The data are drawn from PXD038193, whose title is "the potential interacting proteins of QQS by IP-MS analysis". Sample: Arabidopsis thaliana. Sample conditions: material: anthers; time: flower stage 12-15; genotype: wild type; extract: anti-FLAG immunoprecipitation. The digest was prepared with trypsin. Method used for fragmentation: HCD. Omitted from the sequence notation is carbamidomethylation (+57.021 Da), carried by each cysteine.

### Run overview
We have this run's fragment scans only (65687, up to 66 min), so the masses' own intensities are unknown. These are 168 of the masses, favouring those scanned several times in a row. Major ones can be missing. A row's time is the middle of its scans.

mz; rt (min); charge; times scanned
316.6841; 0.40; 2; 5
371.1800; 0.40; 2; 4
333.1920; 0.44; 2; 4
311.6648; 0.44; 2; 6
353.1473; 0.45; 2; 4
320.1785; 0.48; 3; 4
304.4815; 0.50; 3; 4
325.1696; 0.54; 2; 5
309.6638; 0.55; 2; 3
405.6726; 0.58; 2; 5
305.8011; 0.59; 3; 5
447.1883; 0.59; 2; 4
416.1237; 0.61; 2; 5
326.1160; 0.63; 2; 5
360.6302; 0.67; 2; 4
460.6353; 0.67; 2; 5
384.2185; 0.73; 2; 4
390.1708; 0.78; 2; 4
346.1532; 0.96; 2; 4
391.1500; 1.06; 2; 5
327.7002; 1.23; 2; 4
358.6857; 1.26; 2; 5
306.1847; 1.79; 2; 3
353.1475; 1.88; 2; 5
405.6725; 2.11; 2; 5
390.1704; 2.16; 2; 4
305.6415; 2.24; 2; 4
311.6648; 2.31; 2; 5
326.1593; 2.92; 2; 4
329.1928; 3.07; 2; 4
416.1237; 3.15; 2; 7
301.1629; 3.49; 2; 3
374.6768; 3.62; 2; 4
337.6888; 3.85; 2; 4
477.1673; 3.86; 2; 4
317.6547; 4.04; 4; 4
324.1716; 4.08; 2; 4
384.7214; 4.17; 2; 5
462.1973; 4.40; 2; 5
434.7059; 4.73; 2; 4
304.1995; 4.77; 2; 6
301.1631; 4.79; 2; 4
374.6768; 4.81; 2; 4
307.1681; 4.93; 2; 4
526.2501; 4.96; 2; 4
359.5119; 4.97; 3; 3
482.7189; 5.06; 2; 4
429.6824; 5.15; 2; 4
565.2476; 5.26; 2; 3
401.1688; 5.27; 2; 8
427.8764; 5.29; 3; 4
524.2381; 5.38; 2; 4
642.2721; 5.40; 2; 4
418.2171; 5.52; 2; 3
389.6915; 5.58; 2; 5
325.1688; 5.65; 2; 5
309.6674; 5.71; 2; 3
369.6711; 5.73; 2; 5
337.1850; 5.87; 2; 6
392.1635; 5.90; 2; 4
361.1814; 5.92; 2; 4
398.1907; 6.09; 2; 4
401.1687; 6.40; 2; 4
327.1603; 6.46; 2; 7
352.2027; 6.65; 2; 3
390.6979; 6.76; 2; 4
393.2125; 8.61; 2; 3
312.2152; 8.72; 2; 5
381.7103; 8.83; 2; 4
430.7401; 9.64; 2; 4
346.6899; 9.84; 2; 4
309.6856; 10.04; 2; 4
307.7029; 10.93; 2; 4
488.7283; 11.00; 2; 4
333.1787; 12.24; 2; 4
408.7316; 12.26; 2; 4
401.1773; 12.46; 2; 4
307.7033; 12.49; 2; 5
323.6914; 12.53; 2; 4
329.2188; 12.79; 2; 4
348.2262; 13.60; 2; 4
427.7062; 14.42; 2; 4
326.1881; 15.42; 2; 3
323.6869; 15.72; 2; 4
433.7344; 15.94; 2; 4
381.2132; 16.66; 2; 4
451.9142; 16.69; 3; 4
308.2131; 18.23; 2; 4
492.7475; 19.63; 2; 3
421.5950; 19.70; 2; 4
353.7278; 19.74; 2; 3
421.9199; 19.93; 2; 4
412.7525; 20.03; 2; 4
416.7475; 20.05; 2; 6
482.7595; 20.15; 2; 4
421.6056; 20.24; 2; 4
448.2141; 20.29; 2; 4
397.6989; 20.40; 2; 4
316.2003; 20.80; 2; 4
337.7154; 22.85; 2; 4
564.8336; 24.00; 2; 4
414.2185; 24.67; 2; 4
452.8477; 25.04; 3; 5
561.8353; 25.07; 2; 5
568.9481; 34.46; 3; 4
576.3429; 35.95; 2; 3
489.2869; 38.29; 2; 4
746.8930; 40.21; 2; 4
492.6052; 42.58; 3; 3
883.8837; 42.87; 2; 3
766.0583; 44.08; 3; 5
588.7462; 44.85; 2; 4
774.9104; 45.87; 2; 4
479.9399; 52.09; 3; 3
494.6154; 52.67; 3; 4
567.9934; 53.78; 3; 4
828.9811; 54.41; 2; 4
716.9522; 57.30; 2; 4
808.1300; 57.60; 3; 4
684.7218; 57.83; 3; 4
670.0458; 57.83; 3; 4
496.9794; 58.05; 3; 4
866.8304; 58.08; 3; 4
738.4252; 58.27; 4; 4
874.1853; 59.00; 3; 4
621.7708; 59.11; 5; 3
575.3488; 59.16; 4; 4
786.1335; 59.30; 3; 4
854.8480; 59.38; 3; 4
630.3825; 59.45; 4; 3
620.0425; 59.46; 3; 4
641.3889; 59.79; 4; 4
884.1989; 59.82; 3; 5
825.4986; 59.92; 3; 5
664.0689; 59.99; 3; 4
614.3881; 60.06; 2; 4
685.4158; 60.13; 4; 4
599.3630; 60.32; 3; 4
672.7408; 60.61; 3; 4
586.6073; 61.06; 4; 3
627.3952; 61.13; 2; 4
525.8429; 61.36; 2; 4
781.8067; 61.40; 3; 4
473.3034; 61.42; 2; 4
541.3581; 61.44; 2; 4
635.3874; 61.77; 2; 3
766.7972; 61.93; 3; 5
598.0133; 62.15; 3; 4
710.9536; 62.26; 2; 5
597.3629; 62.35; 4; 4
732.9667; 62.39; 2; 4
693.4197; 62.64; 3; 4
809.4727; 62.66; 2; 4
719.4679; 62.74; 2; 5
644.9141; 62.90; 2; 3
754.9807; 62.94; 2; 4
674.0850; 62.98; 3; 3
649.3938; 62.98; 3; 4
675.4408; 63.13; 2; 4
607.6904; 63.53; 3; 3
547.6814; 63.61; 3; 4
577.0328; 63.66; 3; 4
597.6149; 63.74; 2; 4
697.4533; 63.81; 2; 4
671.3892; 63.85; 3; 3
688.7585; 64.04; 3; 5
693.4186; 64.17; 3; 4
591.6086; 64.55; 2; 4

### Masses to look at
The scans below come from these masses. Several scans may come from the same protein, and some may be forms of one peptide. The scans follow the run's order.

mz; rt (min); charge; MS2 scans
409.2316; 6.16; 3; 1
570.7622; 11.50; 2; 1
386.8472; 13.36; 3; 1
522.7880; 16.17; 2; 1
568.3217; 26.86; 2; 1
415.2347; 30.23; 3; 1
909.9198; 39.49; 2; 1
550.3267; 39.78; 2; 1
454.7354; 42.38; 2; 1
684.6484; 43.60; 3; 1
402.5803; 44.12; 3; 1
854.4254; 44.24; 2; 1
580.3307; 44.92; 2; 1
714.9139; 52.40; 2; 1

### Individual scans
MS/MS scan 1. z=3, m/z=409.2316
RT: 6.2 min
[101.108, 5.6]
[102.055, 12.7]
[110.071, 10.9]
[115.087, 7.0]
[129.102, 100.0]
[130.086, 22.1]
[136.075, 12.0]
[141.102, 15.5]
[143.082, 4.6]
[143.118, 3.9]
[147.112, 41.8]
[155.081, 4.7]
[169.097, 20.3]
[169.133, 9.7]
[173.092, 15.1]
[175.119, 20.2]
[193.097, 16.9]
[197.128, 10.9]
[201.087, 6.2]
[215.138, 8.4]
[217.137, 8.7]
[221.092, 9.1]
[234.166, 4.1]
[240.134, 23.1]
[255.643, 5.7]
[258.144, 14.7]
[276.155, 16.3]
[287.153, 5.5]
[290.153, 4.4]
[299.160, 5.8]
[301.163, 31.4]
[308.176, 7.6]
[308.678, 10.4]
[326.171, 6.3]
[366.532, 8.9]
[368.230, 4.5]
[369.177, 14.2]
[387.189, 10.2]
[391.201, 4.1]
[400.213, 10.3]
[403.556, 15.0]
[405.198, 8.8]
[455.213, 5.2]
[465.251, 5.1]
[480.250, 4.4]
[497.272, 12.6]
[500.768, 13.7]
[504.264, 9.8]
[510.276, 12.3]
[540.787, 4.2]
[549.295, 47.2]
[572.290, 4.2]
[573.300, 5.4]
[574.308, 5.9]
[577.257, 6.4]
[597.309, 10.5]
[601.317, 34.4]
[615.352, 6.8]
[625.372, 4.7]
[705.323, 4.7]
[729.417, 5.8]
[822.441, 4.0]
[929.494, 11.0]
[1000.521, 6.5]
Possible identities:
- KPAAEKPVEEK 99%
Protein: Histone H2B.6 (H2B, O23629)
Ion assignments: {"147.112": "y1", "276.155": "y2", "405.198": "y3", "504.264": "y4", "601.317": "y5", "301.163": "y5^2", "729.417": "y6", "929.494": "y8", "465.251": "y8^2", "1000.521": "y9", "500.768": "y9^2", "549.295": "y10^2", "366.532": "y10^3", "368.230": "b4", "497.272": "b5", "625.372": "b6", "129.102": "y1-H2O", "130.086": "y1-NH3", "258.144": "y2-H2O", "387.189": "y3-H2O", "540.787": "y10-NH3^2", "480.250": "b5-NH3", "240.134": "b5-H2O^2", "101.108": "a1", "403.556": "precursor-NH3^3", "115.087": "int AA-CO", "141.102": "int PA-CO", "143.082": "int AA", "169.097": "int PA", "169.133": "int PV-CO", "173.092": "int AE-CO", "197.128": "int PV", "201.087": "int AE", "326.171": "int PVE", "369.177": "int PAAE", "455.213": "int PVEE", "102.055": "imm. E"}

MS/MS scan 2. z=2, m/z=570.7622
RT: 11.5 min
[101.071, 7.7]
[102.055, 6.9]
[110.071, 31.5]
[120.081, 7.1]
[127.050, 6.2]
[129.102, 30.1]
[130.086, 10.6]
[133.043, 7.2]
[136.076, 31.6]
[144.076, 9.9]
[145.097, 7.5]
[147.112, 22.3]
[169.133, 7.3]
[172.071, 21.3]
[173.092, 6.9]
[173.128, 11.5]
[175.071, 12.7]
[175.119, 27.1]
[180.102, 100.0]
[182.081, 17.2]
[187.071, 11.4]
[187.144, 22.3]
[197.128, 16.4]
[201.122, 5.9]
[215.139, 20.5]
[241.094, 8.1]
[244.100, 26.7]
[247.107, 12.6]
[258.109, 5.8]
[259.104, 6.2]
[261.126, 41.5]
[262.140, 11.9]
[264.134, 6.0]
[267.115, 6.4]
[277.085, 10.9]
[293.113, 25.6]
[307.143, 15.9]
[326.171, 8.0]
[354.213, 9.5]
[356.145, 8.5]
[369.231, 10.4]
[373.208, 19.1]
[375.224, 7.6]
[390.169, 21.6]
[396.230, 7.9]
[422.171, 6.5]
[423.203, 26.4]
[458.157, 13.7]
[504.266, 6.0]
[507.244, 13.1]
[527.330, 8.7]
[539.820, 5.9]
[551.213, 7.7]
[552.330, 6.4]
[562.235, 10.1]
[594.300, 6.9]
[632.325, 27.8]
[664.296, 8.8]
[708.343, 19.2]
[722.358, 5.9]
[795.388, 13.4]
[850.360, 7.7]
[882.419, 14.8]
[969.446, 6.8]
Possible identities:
- NGSSYGAEIDK 99%
Protein: At4g01897 (At4g01897, Q8LC12)
Ion assignments: {"147.112": "y1", "262.140": "y2", "375.224": "y3", "504.266": "y4", "632.325": "y6", "795.388": "y7", "882.419": "y8", "969.446": "y9", "172.071": "b2", "259.104": "b3", "129.102": "y1-H2O", "130.086": "y1-NH3", "241.094": "b3-H2O", "144.076": "a2", "258.109": "int GAE", "102.055": "imm. E", "136.076": "imm. Y"}

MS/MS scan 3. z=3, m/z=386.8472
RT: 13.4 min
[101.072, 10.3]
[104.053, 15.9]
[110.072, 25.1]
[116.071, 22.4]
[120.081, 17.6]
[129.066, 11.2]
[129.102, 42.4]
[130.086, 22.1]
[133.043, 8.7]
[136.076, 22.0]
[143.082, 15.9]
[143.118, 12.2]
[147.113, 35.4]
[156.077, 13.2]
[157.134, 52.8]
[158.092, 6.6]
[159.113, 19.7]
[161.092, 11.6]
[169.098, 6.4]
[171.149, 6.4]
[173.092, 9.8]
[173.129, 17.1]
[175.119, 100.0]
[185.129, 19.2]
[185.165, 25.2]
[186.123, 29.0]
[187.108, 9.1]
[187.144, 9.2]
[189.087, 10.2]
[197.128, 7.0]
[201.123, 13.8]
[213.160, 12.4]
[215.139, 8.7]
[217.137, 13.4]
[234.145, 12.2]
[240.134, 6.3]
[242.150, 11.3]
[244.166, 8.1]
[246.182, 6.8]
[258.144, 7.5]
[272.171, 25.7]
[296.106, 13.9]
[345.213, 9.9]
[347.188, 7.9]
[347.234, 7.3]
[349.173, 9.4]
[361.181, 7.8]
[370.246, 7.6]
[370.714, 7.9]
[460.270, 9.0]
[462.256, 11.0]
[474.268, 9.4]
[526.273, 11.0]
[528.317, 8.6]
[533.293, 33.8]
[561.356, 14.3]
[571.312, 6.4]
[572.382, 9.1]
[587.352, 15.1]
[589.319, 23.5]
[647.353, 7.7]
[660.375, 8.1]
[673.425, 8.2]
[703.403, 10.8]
Possible identities:
- STCYYHLSK 99%
Protein: At4g01897 (At4g01897, Q8LC12)
Ion assignments: {"147.113": "y1", "234.145": "y2", "647.353": "y5", "189.087": "b2", "129.102": "y1-H2O", "130.086": "y1-NH3", "161.092": "a2", "110.072": "imm. H", "133.043": "imm. C(cam)", "136.076": "imm. Y"}

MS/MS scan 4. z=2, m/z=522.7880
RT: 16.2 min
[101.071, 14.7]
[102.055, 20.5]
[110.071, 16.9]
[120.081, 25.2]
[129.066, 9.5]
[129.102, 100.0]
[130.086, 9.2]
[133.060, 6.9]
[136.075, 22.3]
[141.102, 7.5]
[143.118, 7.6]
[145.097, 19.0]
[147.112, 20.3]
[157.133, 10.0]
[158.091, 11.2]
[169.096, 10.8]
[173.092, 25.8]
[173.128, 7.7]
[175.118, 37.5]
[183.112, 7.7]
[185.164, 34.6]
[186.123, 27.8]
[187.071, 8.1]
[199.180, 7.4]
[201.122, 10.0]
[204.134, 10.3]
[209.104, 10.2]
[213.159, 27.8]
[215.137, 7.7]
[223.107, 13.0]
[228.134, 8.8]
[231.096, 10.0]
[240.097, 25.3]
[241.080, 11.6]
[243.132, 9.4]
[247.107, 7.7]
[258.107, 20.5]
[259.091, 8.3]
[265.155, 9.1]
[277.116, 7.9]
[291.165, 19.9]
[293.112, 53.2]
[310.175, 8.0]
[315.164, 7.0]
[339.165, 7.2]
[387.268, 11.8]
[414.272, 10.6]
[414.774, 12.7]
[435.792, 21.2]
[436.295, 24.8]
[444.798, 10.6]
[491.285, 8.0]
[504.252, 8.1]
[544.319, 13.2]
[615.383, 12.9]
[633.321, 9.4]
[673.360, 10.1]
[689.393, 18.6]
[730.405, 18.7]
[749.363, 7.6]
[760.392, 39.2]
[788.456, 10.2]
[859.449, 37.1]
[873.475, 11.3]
Possible identities:
- GKEDLDIVR 98%
Protein: Selenoprotein O (AXX17_At5g12450, A0A178U9F5)
Ion assignments: {"175.118": "y1", "387.268": "y3", "615.383": "y5", "730.405": "y6", "859.449": "y7", "186.123": "b2", "315.164": "b3", "158.091": "y1-NH3", "169.096": "b2-NH3", "102.055": "imm. E"}

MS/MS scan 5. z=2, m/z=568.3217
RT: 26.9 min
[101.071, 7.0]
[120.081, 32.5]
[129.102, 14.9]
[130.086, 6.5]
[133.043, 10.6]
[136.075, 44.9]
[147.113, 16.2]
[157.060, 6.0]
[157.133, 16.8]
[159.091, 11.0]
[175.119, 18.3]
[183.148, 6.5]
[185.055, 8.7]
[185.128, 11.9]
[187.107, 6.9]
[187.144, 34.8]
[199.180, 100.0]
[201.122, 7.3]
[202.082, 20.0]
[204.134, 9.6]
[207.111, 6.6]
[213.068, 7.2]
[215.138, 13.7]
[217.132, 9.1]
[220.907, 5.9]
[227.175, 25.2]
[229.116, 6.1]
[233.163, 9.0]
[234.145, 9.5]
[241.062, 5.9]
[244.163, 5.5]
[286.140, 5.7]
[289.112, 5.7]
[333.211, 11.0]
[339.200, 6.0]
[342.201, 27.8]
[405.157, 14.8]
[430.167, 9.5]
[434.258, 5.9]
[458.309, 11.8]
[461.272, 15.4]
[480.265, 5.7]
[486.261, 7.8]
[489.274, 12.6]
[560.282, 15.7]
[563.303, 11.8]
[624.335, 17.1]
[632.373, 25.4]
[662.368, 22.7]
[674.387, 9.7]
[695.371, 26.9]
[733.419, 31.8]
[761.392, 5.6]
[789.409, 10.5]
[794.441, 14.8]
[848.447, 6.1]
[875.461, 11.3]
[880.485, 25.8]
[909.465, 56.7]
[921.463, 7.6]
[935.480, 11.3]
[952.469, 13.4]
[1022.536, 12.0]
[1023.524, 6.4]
Possible identities:
- IIDVAYGASVK 99%
Protein: hypothetical protein (AT9943_LOCUS17379, A0A7G2F5K2)
Ion assignments: {"147.113": "y1", "333.211": "y3", "461.272": "y5", "624.335": "y6", "695.371": "y7", "794.441": "y8", "909.465": "y9", "1022.536": "y10", "227.175": "b2", "342.201": "b3", "129.102": "y1-H2O", "130.086": "y1-NH3", "199.180": "a2", "286.140": "int DVA", "136.075": "imm. Y"}
Likely also present: SNSWVESISK (2+), giving b2 202.082, y2 234.145, b3 289.112, y4 434.258, y5 563.303, y6 662.368, y7 848.447, y8 935.480

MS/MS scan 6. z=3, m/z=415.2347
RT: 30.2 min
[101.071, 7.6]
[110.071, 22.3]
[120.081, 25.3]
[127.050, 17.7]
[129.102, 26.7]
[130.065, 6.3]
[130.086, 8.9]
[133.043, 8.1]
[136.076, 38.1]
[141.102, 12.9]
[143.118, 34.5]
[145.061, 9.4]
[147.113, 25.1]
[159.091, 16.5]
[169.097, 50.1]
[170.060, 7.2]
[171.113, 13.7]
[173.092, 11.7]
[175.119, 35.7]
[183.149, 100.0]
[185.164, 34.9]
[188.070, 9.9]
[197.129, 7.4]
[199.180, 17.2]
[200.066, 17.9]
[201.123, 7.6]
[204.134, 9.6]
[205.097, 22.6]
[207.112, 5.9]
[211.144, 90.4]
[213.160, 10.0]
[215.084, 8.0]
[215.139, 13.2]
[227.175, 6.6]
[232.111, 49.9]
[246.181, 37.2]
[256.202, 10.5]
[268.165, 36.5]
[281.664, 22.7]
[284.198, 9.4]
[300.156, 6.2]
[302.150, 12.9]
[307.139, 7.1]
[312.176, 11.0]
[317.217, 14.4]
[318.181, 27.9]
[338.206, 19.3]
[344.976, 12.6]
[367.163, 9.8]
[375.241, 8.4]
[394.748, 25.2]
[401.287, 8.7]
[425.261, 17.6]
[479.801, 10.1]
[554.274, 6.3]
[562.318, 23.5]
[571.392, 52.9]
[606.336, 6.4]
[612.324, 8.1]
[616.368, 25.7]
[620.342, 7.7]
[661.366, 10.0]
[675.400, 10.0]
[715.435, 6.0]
Possible identities: unidentified

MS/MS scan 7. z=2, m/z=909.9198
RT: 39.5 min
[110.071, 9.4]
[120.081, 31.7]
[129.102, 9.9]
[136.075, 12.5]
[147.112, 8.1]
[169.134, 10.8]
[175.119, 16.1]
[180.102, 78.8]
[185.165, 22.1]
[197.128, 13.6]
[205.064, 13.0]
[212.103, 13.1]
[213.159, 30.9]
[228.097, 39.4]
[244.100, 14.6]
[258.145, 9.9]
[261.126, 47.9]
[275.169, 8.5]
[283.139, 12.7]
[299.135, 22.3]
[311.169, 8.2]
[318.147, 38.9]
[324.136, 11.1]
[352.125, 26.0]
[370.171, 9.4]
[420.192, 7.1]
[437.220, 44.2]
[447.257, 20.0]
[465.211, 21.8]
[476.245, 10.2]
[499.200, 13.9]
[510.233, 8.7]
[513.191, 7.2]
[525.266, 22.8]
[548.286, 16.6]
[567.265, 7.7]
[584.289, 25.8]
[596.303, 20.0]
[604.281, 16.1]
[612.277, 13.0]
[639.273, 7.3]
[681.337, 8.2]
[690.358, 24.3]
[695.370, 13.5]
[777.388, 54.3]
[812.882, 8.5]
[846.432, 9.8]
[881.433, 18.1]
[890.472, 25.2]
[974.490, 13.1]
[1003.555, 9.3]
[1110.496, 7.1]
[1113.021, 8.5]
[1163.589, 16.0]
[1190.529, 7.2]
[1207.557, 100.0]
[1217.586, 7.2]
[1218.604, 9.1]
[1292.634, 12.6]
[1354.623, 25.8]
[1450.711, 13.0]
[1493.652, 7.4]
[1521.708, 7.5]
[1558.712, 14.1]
Possible identities:
- LM(+15.99)GFFPNDGEVASYQK 99%
Protein: hypothetical protein (AT9943_LOCUS15790, A0A7G2EYR3)
Ion assignments: {"147.112": "y1", "275.169": "y2", "525.266": "y4", "596.303": "y5", "695.370": "y6", "881.433": "y8", "1110.496": "y10", "1207.557": "y11", "604.281": "y11^2", "1354.623": "y12", "1558.712": "y14", "261.126": "b2", "318.147": "b3", "465.211": "b4", "612.277": "b5", "129.102": "y1-H2O", "258.145": "y2-NH3", "1190.529": "y11-NH3", "197.128": "b2-CH4SO", "548.286": "b5-CH4SO", "437.220": "a4", "584.289": "a5", "499.200": "int M(+15.99)GFF", "513.191": "int PNDGE", "120.081": "imm. F", "136.075": "imm. Y"}

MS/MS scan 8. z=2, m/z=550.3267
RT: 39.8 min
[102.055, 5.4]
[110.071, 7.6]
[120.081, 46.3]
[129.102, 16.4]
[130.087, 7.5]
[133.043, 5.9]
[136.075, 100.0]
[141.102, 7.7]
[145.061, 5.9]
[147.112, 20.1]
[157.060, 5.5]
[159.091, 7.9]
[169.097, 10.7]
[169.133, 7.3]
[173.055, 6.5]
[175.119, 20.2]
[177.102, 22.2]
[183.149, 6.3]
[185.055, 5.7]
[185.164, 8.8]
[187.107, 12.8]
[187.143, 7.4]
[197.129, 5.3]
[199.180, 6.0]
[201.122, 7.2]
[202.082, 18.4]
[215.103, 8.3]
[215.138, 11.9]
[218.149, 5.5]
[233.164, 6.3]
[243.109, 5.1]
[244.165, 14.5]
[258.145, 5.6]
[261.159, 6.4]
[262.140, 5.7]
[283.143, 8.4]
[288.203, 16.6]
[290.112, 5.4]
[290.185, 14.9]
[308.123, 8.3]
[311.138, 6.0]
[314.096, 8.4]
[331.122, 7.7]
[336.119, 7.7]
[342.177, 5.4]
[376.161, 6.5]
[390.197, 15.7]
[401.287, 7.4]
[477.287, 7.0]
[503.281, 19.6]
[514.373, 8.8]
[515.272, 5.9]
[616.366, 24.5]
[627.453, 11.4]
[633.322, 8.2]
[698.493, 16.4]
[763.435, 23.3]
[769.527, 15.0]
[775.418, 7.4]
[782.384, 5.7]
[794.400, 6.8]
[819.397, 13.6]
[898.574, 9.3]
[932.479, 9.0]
Possible identities:
- SNEAALILIR 99%
Protein: 2,3-bisphosphoglycerate-dependent phosphoglycerate mutase 1 (gpmA1, Q9LM13) (or a close relative)
Ion assignments: {"175.119": "y1", "288.203": "y2", "401.287": "y3", "514.373": "y4", "627.453": "y5", "698.493": "y6", "769.527": "y7", "898.574": "y8", "202.082": "b2", "331.122": "b3", "185.055": "b2-NH3", "314.096": "b3-NH3", "102.055": "imm. E"}

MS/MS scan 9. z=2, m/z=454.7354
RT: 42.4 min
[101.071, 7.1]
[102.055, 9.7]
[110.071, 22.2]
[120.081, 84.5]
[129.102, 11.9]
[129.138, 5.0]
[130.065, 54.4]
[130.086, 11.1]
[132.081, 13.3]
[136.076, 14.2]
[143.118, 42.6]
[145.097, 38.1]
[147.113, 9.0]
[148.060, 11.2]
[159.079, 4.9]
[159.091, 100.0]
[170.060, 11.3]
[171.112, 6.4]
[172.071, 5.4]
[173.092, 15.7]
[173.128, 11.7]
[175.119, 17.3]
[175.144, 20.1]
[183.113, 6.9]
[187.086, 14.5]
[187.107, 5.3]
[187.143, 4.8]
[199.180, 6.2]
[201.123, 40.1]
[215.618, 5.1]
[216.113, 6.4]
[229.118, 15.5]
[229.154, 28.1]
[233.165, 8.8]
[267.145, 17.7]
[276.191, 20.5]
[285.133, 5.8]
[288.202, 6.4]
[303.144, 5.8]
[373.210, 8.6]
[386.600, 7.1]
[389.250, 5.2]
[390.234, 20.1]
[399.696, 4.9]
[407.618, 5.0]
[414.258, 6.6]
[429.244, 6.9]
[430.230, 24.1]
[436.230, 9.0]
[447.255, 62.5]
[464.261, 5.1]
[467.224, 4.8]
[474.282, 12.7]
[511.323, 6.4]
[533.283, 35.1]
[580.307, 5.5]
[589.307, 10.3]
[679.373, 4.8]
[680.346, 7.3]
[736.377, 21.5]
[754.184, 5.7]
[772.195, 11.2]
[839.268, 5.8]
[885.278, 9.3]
Possible identities:
- TAFDWLR 90%
Protein: Serine/threonine-protein kinase TOR (TOR, Q9FR53)
Ion assignments: {"175.119": "y1", "288.202": "y2", "474.282": "y3", "589.307": "y4", "736.377": "y5", "173.092": "b2", "145.097": "a2", "120.081": "imm. F", "159.091": "imm. W"}

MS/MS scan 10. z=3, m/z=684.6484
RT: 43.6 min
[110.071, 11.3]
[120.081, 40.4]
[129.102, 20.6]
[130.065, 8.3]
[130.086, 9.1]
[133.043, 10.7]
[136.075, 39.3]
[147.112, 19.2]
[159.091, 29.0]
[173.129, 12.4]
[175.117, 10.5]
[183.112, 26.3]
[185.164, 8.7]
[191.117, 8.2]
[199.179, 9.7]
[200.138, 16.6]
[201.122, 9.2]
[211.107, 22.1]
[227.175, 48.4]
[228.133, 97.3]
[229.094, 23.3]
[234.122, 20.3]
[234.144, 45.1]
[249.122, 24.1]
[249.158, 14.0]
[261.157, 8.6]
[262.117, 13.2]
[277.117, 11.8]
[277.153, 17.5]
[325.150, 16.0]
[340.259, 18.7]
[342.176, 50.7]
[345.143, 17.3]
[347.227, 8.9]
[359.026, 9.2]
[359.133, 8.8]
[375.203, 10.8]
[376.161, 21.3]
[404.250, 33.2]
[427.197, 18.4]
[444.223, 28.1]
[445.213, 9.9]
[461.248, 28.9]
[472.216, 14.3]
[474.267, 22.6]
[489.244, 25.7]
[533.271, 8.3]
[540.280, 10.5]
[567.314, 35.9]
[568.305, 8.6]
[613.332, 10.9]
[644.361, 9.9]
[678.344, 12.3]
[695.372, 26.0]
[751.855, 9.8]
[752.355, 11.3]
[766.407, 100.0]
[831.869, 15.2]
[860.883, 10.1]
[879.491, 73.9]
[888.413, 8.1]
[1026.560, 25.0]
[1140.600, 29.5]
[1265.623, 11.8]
Possible identities:
- EFLCSETMHCLGIPTTR 90%
Protein: Selenoprotein O (AXX17_At5g12450, A0A178U9F5)
Ion assignments: {"175.117": "y1", "474.267": "y4", "644.361": "y6", "751.855": "y13^2", "831.869": "y14^2", "888.413": "y15^2", "277.117": "b2", "249.122": "a2", "110.071": "imm. H", "120.081": "imm. F", "133.043": "imm. C(cam)", "752.355": "y13^2 isotope"}
Likely also present: LNNFLAQYGISK (2+), giving y1 147.112, b2 228.133, y2 234.144, b3 342.176, y3 347.227, y4 404.250, b4 489.244, y5 567.314, y6 695.372, y7 766.407, y8 879.491, y9 1026.560, y10 1140.600

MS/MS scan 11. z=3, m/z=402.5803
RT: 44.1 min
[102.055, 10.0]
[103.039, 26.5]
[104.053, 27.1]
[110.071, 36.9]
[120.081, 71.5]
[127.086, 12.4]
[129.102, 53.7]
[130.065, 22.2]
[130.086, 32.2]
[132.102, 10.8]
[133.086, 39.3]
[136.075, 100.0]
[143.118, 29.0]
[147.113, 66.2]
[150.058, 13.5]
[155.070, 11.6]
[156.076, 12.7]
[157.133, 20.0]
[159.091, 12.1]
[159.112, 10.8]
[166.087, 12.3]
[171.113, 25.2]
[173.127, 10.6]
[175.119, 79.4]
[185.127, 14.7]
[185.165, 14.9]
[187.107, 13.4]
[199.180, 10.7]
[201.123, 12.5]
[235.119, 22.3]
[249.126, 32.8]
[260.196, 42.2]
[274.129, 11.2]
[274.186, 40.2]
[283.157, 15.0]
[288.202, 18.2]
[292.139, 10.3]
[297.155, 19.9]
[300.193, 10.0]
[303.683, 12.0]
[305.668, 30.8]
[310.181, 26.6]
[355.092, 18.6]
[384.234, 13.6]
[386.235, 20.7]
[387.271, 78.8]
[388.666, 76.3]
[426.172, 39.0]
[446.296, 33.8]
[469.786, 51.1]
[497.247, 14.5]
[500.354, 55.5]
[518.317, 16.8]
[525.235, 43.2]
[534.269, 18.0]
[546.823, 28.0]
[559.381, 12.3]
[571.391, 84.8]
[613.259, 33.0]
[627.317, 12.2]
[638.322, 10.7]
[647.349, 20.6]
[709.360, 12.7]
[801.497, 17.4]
Possible identities:
- LGPHELLSVLK 99%
Protein: Folate synthesis bifunctional protein, mitochondrial (MitHPPK/DHPS, Q9SZV3)
Ion assignments: {"147.113": "y1", "260.196": "y2", "446.296": "y4", "559.381": "y5", "469.786": "y8^2", "518.317": "y9^2", "546.823": "y10^2", "171.113": "b2", "534.269": "b5", "647.349": "b6", "129.102": "y1-H2O", "130.086": "y1-NH3", "143.118": "a2", "292.139": "int GPH", "300.193": "int LSV", "102.055": "imm. E", "110.071": "imm. H"}

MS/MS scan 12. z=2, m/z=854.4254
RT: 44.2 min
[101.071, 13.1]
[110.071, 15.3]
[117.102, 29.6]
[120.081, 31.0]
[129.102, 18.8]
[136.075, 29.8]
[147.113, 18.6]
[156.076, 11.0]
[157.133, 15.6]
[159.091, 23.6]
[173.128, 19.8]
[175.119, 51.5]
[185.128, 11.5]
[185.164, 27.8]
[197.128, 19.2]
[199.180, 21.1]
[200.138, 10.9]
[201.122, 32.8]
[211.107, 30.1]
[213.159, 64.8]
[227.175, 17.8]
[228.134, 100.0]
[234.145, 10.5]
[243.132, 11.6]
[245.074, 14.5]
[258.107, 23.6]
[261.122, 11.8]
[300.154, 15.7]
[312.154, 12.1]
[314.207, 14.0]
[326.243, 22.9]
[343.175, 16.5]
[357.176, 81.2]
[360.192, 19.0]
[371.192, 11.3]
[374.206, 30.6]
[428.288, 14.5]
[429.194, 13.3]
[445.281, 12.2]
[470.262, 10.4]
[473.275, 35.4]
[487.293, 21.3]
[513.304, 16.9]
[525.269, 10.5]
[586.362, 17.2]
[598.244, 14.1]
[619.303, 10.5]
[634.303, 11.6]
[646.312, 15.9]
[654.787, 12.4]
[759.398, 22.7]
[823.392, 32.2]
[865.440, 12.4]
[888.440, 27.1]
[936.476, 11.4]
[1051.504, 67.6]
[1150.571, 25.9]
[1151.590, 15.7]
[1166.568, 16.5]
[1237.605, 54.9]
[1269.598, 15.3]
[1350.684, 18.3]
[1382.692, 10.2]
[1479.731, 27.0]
Possible identities:
- AIDELTEIGFGENATK 90%
Protein: Serine/threonine-protein kinase TOR (TOR, Q9FR53)
Ion assignments: {"147.113": "y1", "619.303": "y6", "823.392": "y8", "936.476": "y9", "1166.568": "y11", "185.128": "b2", "300.154": "b3", "429.194": "b4", "129.102": "y1-H2O", "157.133": "a2", "120.081": "imm. F"}

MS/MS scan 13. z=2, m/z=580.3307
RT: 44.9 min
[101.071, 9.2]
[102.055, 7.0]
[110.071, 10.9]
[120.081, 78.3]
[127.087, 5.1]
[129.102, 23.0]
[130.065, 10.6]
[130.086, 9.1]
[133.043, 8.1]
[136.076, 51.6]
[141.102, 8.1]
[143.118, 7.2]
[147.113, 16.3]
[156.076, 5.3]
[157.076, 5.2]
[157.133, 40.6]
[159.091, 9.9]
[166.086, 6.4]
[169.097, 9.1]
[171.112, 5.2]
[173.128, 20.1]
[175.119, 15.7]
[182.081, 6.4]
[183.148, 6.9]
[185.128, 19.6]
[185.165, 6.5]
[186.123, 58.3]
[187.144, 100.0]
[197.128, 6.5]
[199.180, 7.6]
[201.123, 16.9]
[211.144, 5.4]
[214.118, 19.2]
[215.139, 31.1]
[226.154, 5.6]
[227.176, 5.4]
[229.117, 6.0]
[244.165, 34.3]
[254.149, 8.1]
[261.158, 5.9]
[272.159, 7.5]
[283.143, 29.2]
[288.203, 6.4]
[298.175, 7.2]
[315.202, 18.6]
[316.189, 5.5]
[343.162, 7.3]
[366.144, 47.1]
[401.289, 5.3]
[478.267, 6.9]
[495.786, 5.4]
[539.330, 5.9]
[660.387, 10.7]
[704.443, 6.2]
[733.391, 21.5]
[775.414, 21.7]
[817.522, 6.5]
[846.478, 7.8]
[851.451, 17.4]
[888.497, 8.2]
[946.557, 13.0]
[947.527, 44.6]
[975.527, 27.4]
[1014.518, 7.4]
Possible identities:
- ALSLDCVIIR 99%
Protein: Formin-like protein 14 (FH14, Q9C6S1)
Ion assignments: {"175.119": "y1", "288.203": "y2", "401.289": "y3", "660.387": "y5", "775.414": "y6", "888.497": "y7", "975.527": "y8", "185.128": "b2", "272.159": "b3", "254.149": "b3-H2O", "157.133": "a2", "244.165": "a3", "133.043": "imm. C(cam)"}

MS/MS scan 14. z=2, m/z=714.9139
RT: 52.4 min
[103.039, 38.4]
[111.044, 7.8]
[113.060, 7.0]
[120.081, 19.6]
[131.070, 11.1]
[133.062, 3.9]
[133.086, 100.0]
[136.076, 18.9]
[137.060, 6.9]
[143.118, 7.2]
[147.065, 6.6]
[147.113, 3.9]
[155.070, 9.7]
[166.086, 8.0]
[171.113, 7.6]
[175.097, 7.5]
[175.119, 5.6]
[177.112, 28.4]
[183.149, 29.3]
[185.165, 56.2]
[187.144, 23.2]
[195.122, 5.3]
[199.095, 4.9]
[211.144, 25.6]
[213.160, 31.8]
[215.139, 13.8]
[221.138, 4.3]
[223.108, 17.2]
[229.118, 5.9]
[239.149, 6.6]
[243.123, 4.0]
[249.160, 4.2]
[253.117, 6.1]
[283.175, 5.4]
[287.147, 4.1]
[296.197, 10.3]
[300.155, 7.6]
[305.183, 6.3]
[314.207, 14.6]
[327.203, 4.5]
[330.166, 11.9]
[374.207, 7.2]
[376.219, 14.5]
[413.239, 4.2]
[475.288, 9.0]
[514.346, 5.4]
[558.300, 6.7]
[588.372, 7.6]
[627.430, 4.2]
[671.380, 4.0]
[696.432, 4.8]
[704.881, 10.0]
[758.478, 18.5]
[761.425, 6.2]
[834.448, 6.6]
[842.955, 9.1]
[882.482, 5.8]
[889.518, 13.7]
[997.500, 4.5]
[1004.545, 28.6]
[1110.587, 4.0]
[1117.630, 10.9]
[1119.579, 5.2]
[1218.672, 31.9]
Possible identities: not identified

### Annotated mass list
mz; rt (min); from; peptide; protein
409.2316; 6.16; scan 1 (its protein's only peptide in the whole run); KPAAEKPVEEK; H2B (rests on one peptide)
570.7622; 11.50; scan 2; NGSSYGAEIDK; At4g01897 (Q8LC12)
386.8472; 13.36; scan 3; STCYYHLSK; At4g01897 (Q8LC12)
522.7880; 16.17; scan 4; GKEDLDIVR; Selenoprotein O (A0A178U9F5)
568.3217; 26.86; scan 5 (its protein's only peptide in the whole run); IIDVAYGASVK; hypothetical protein (A0A7G2F5K2) (rests on one peptide)
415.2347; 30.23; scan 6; not assigned; -
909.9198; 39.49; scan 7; LM(+15.99)GFFPNDGEVASYQK; hypothetical protein (A0A7G2EYR3)
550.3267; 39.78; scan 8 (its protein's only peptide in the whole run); SNEAALILIR; gpmA1 (or a close relative) (rests on one peptide)
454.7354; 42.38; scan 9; TAFDWLR; TOR
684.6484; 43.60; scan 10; EFLCSETMHCLGIPTTR; Selenoprotein O (A0A178U9F5)
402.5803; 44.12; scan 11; LGPHELLSVLK; MitHPPK/DHPS
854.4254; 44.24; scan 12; AIDELTEIGFGENATK; TOR
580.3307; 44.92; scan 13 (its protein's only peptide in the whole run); ALSLDCVIIR; FH14 (rests on one peptide)
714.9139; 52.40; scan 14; not assigned; -

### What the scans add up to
- Scans 2 and 3: 2 peptides of At4g01897 (At4g01897, Q8LC12). These scans cover residues 22-41 of its 122 residues.
- Scans 4 and 10: 2 peptides of Selenoprotein O (AXX17_At5g12450, A0A178U9F5). These scans cover residues 239-255 and 304-312 of its 633 residues.
- Scans 9 and 12: 2 peptides of Serine/threonine-protein kinase TOR (TOR, Q9FR53). These scans cover residues 107-122 and 171-177 of its 2481 residues.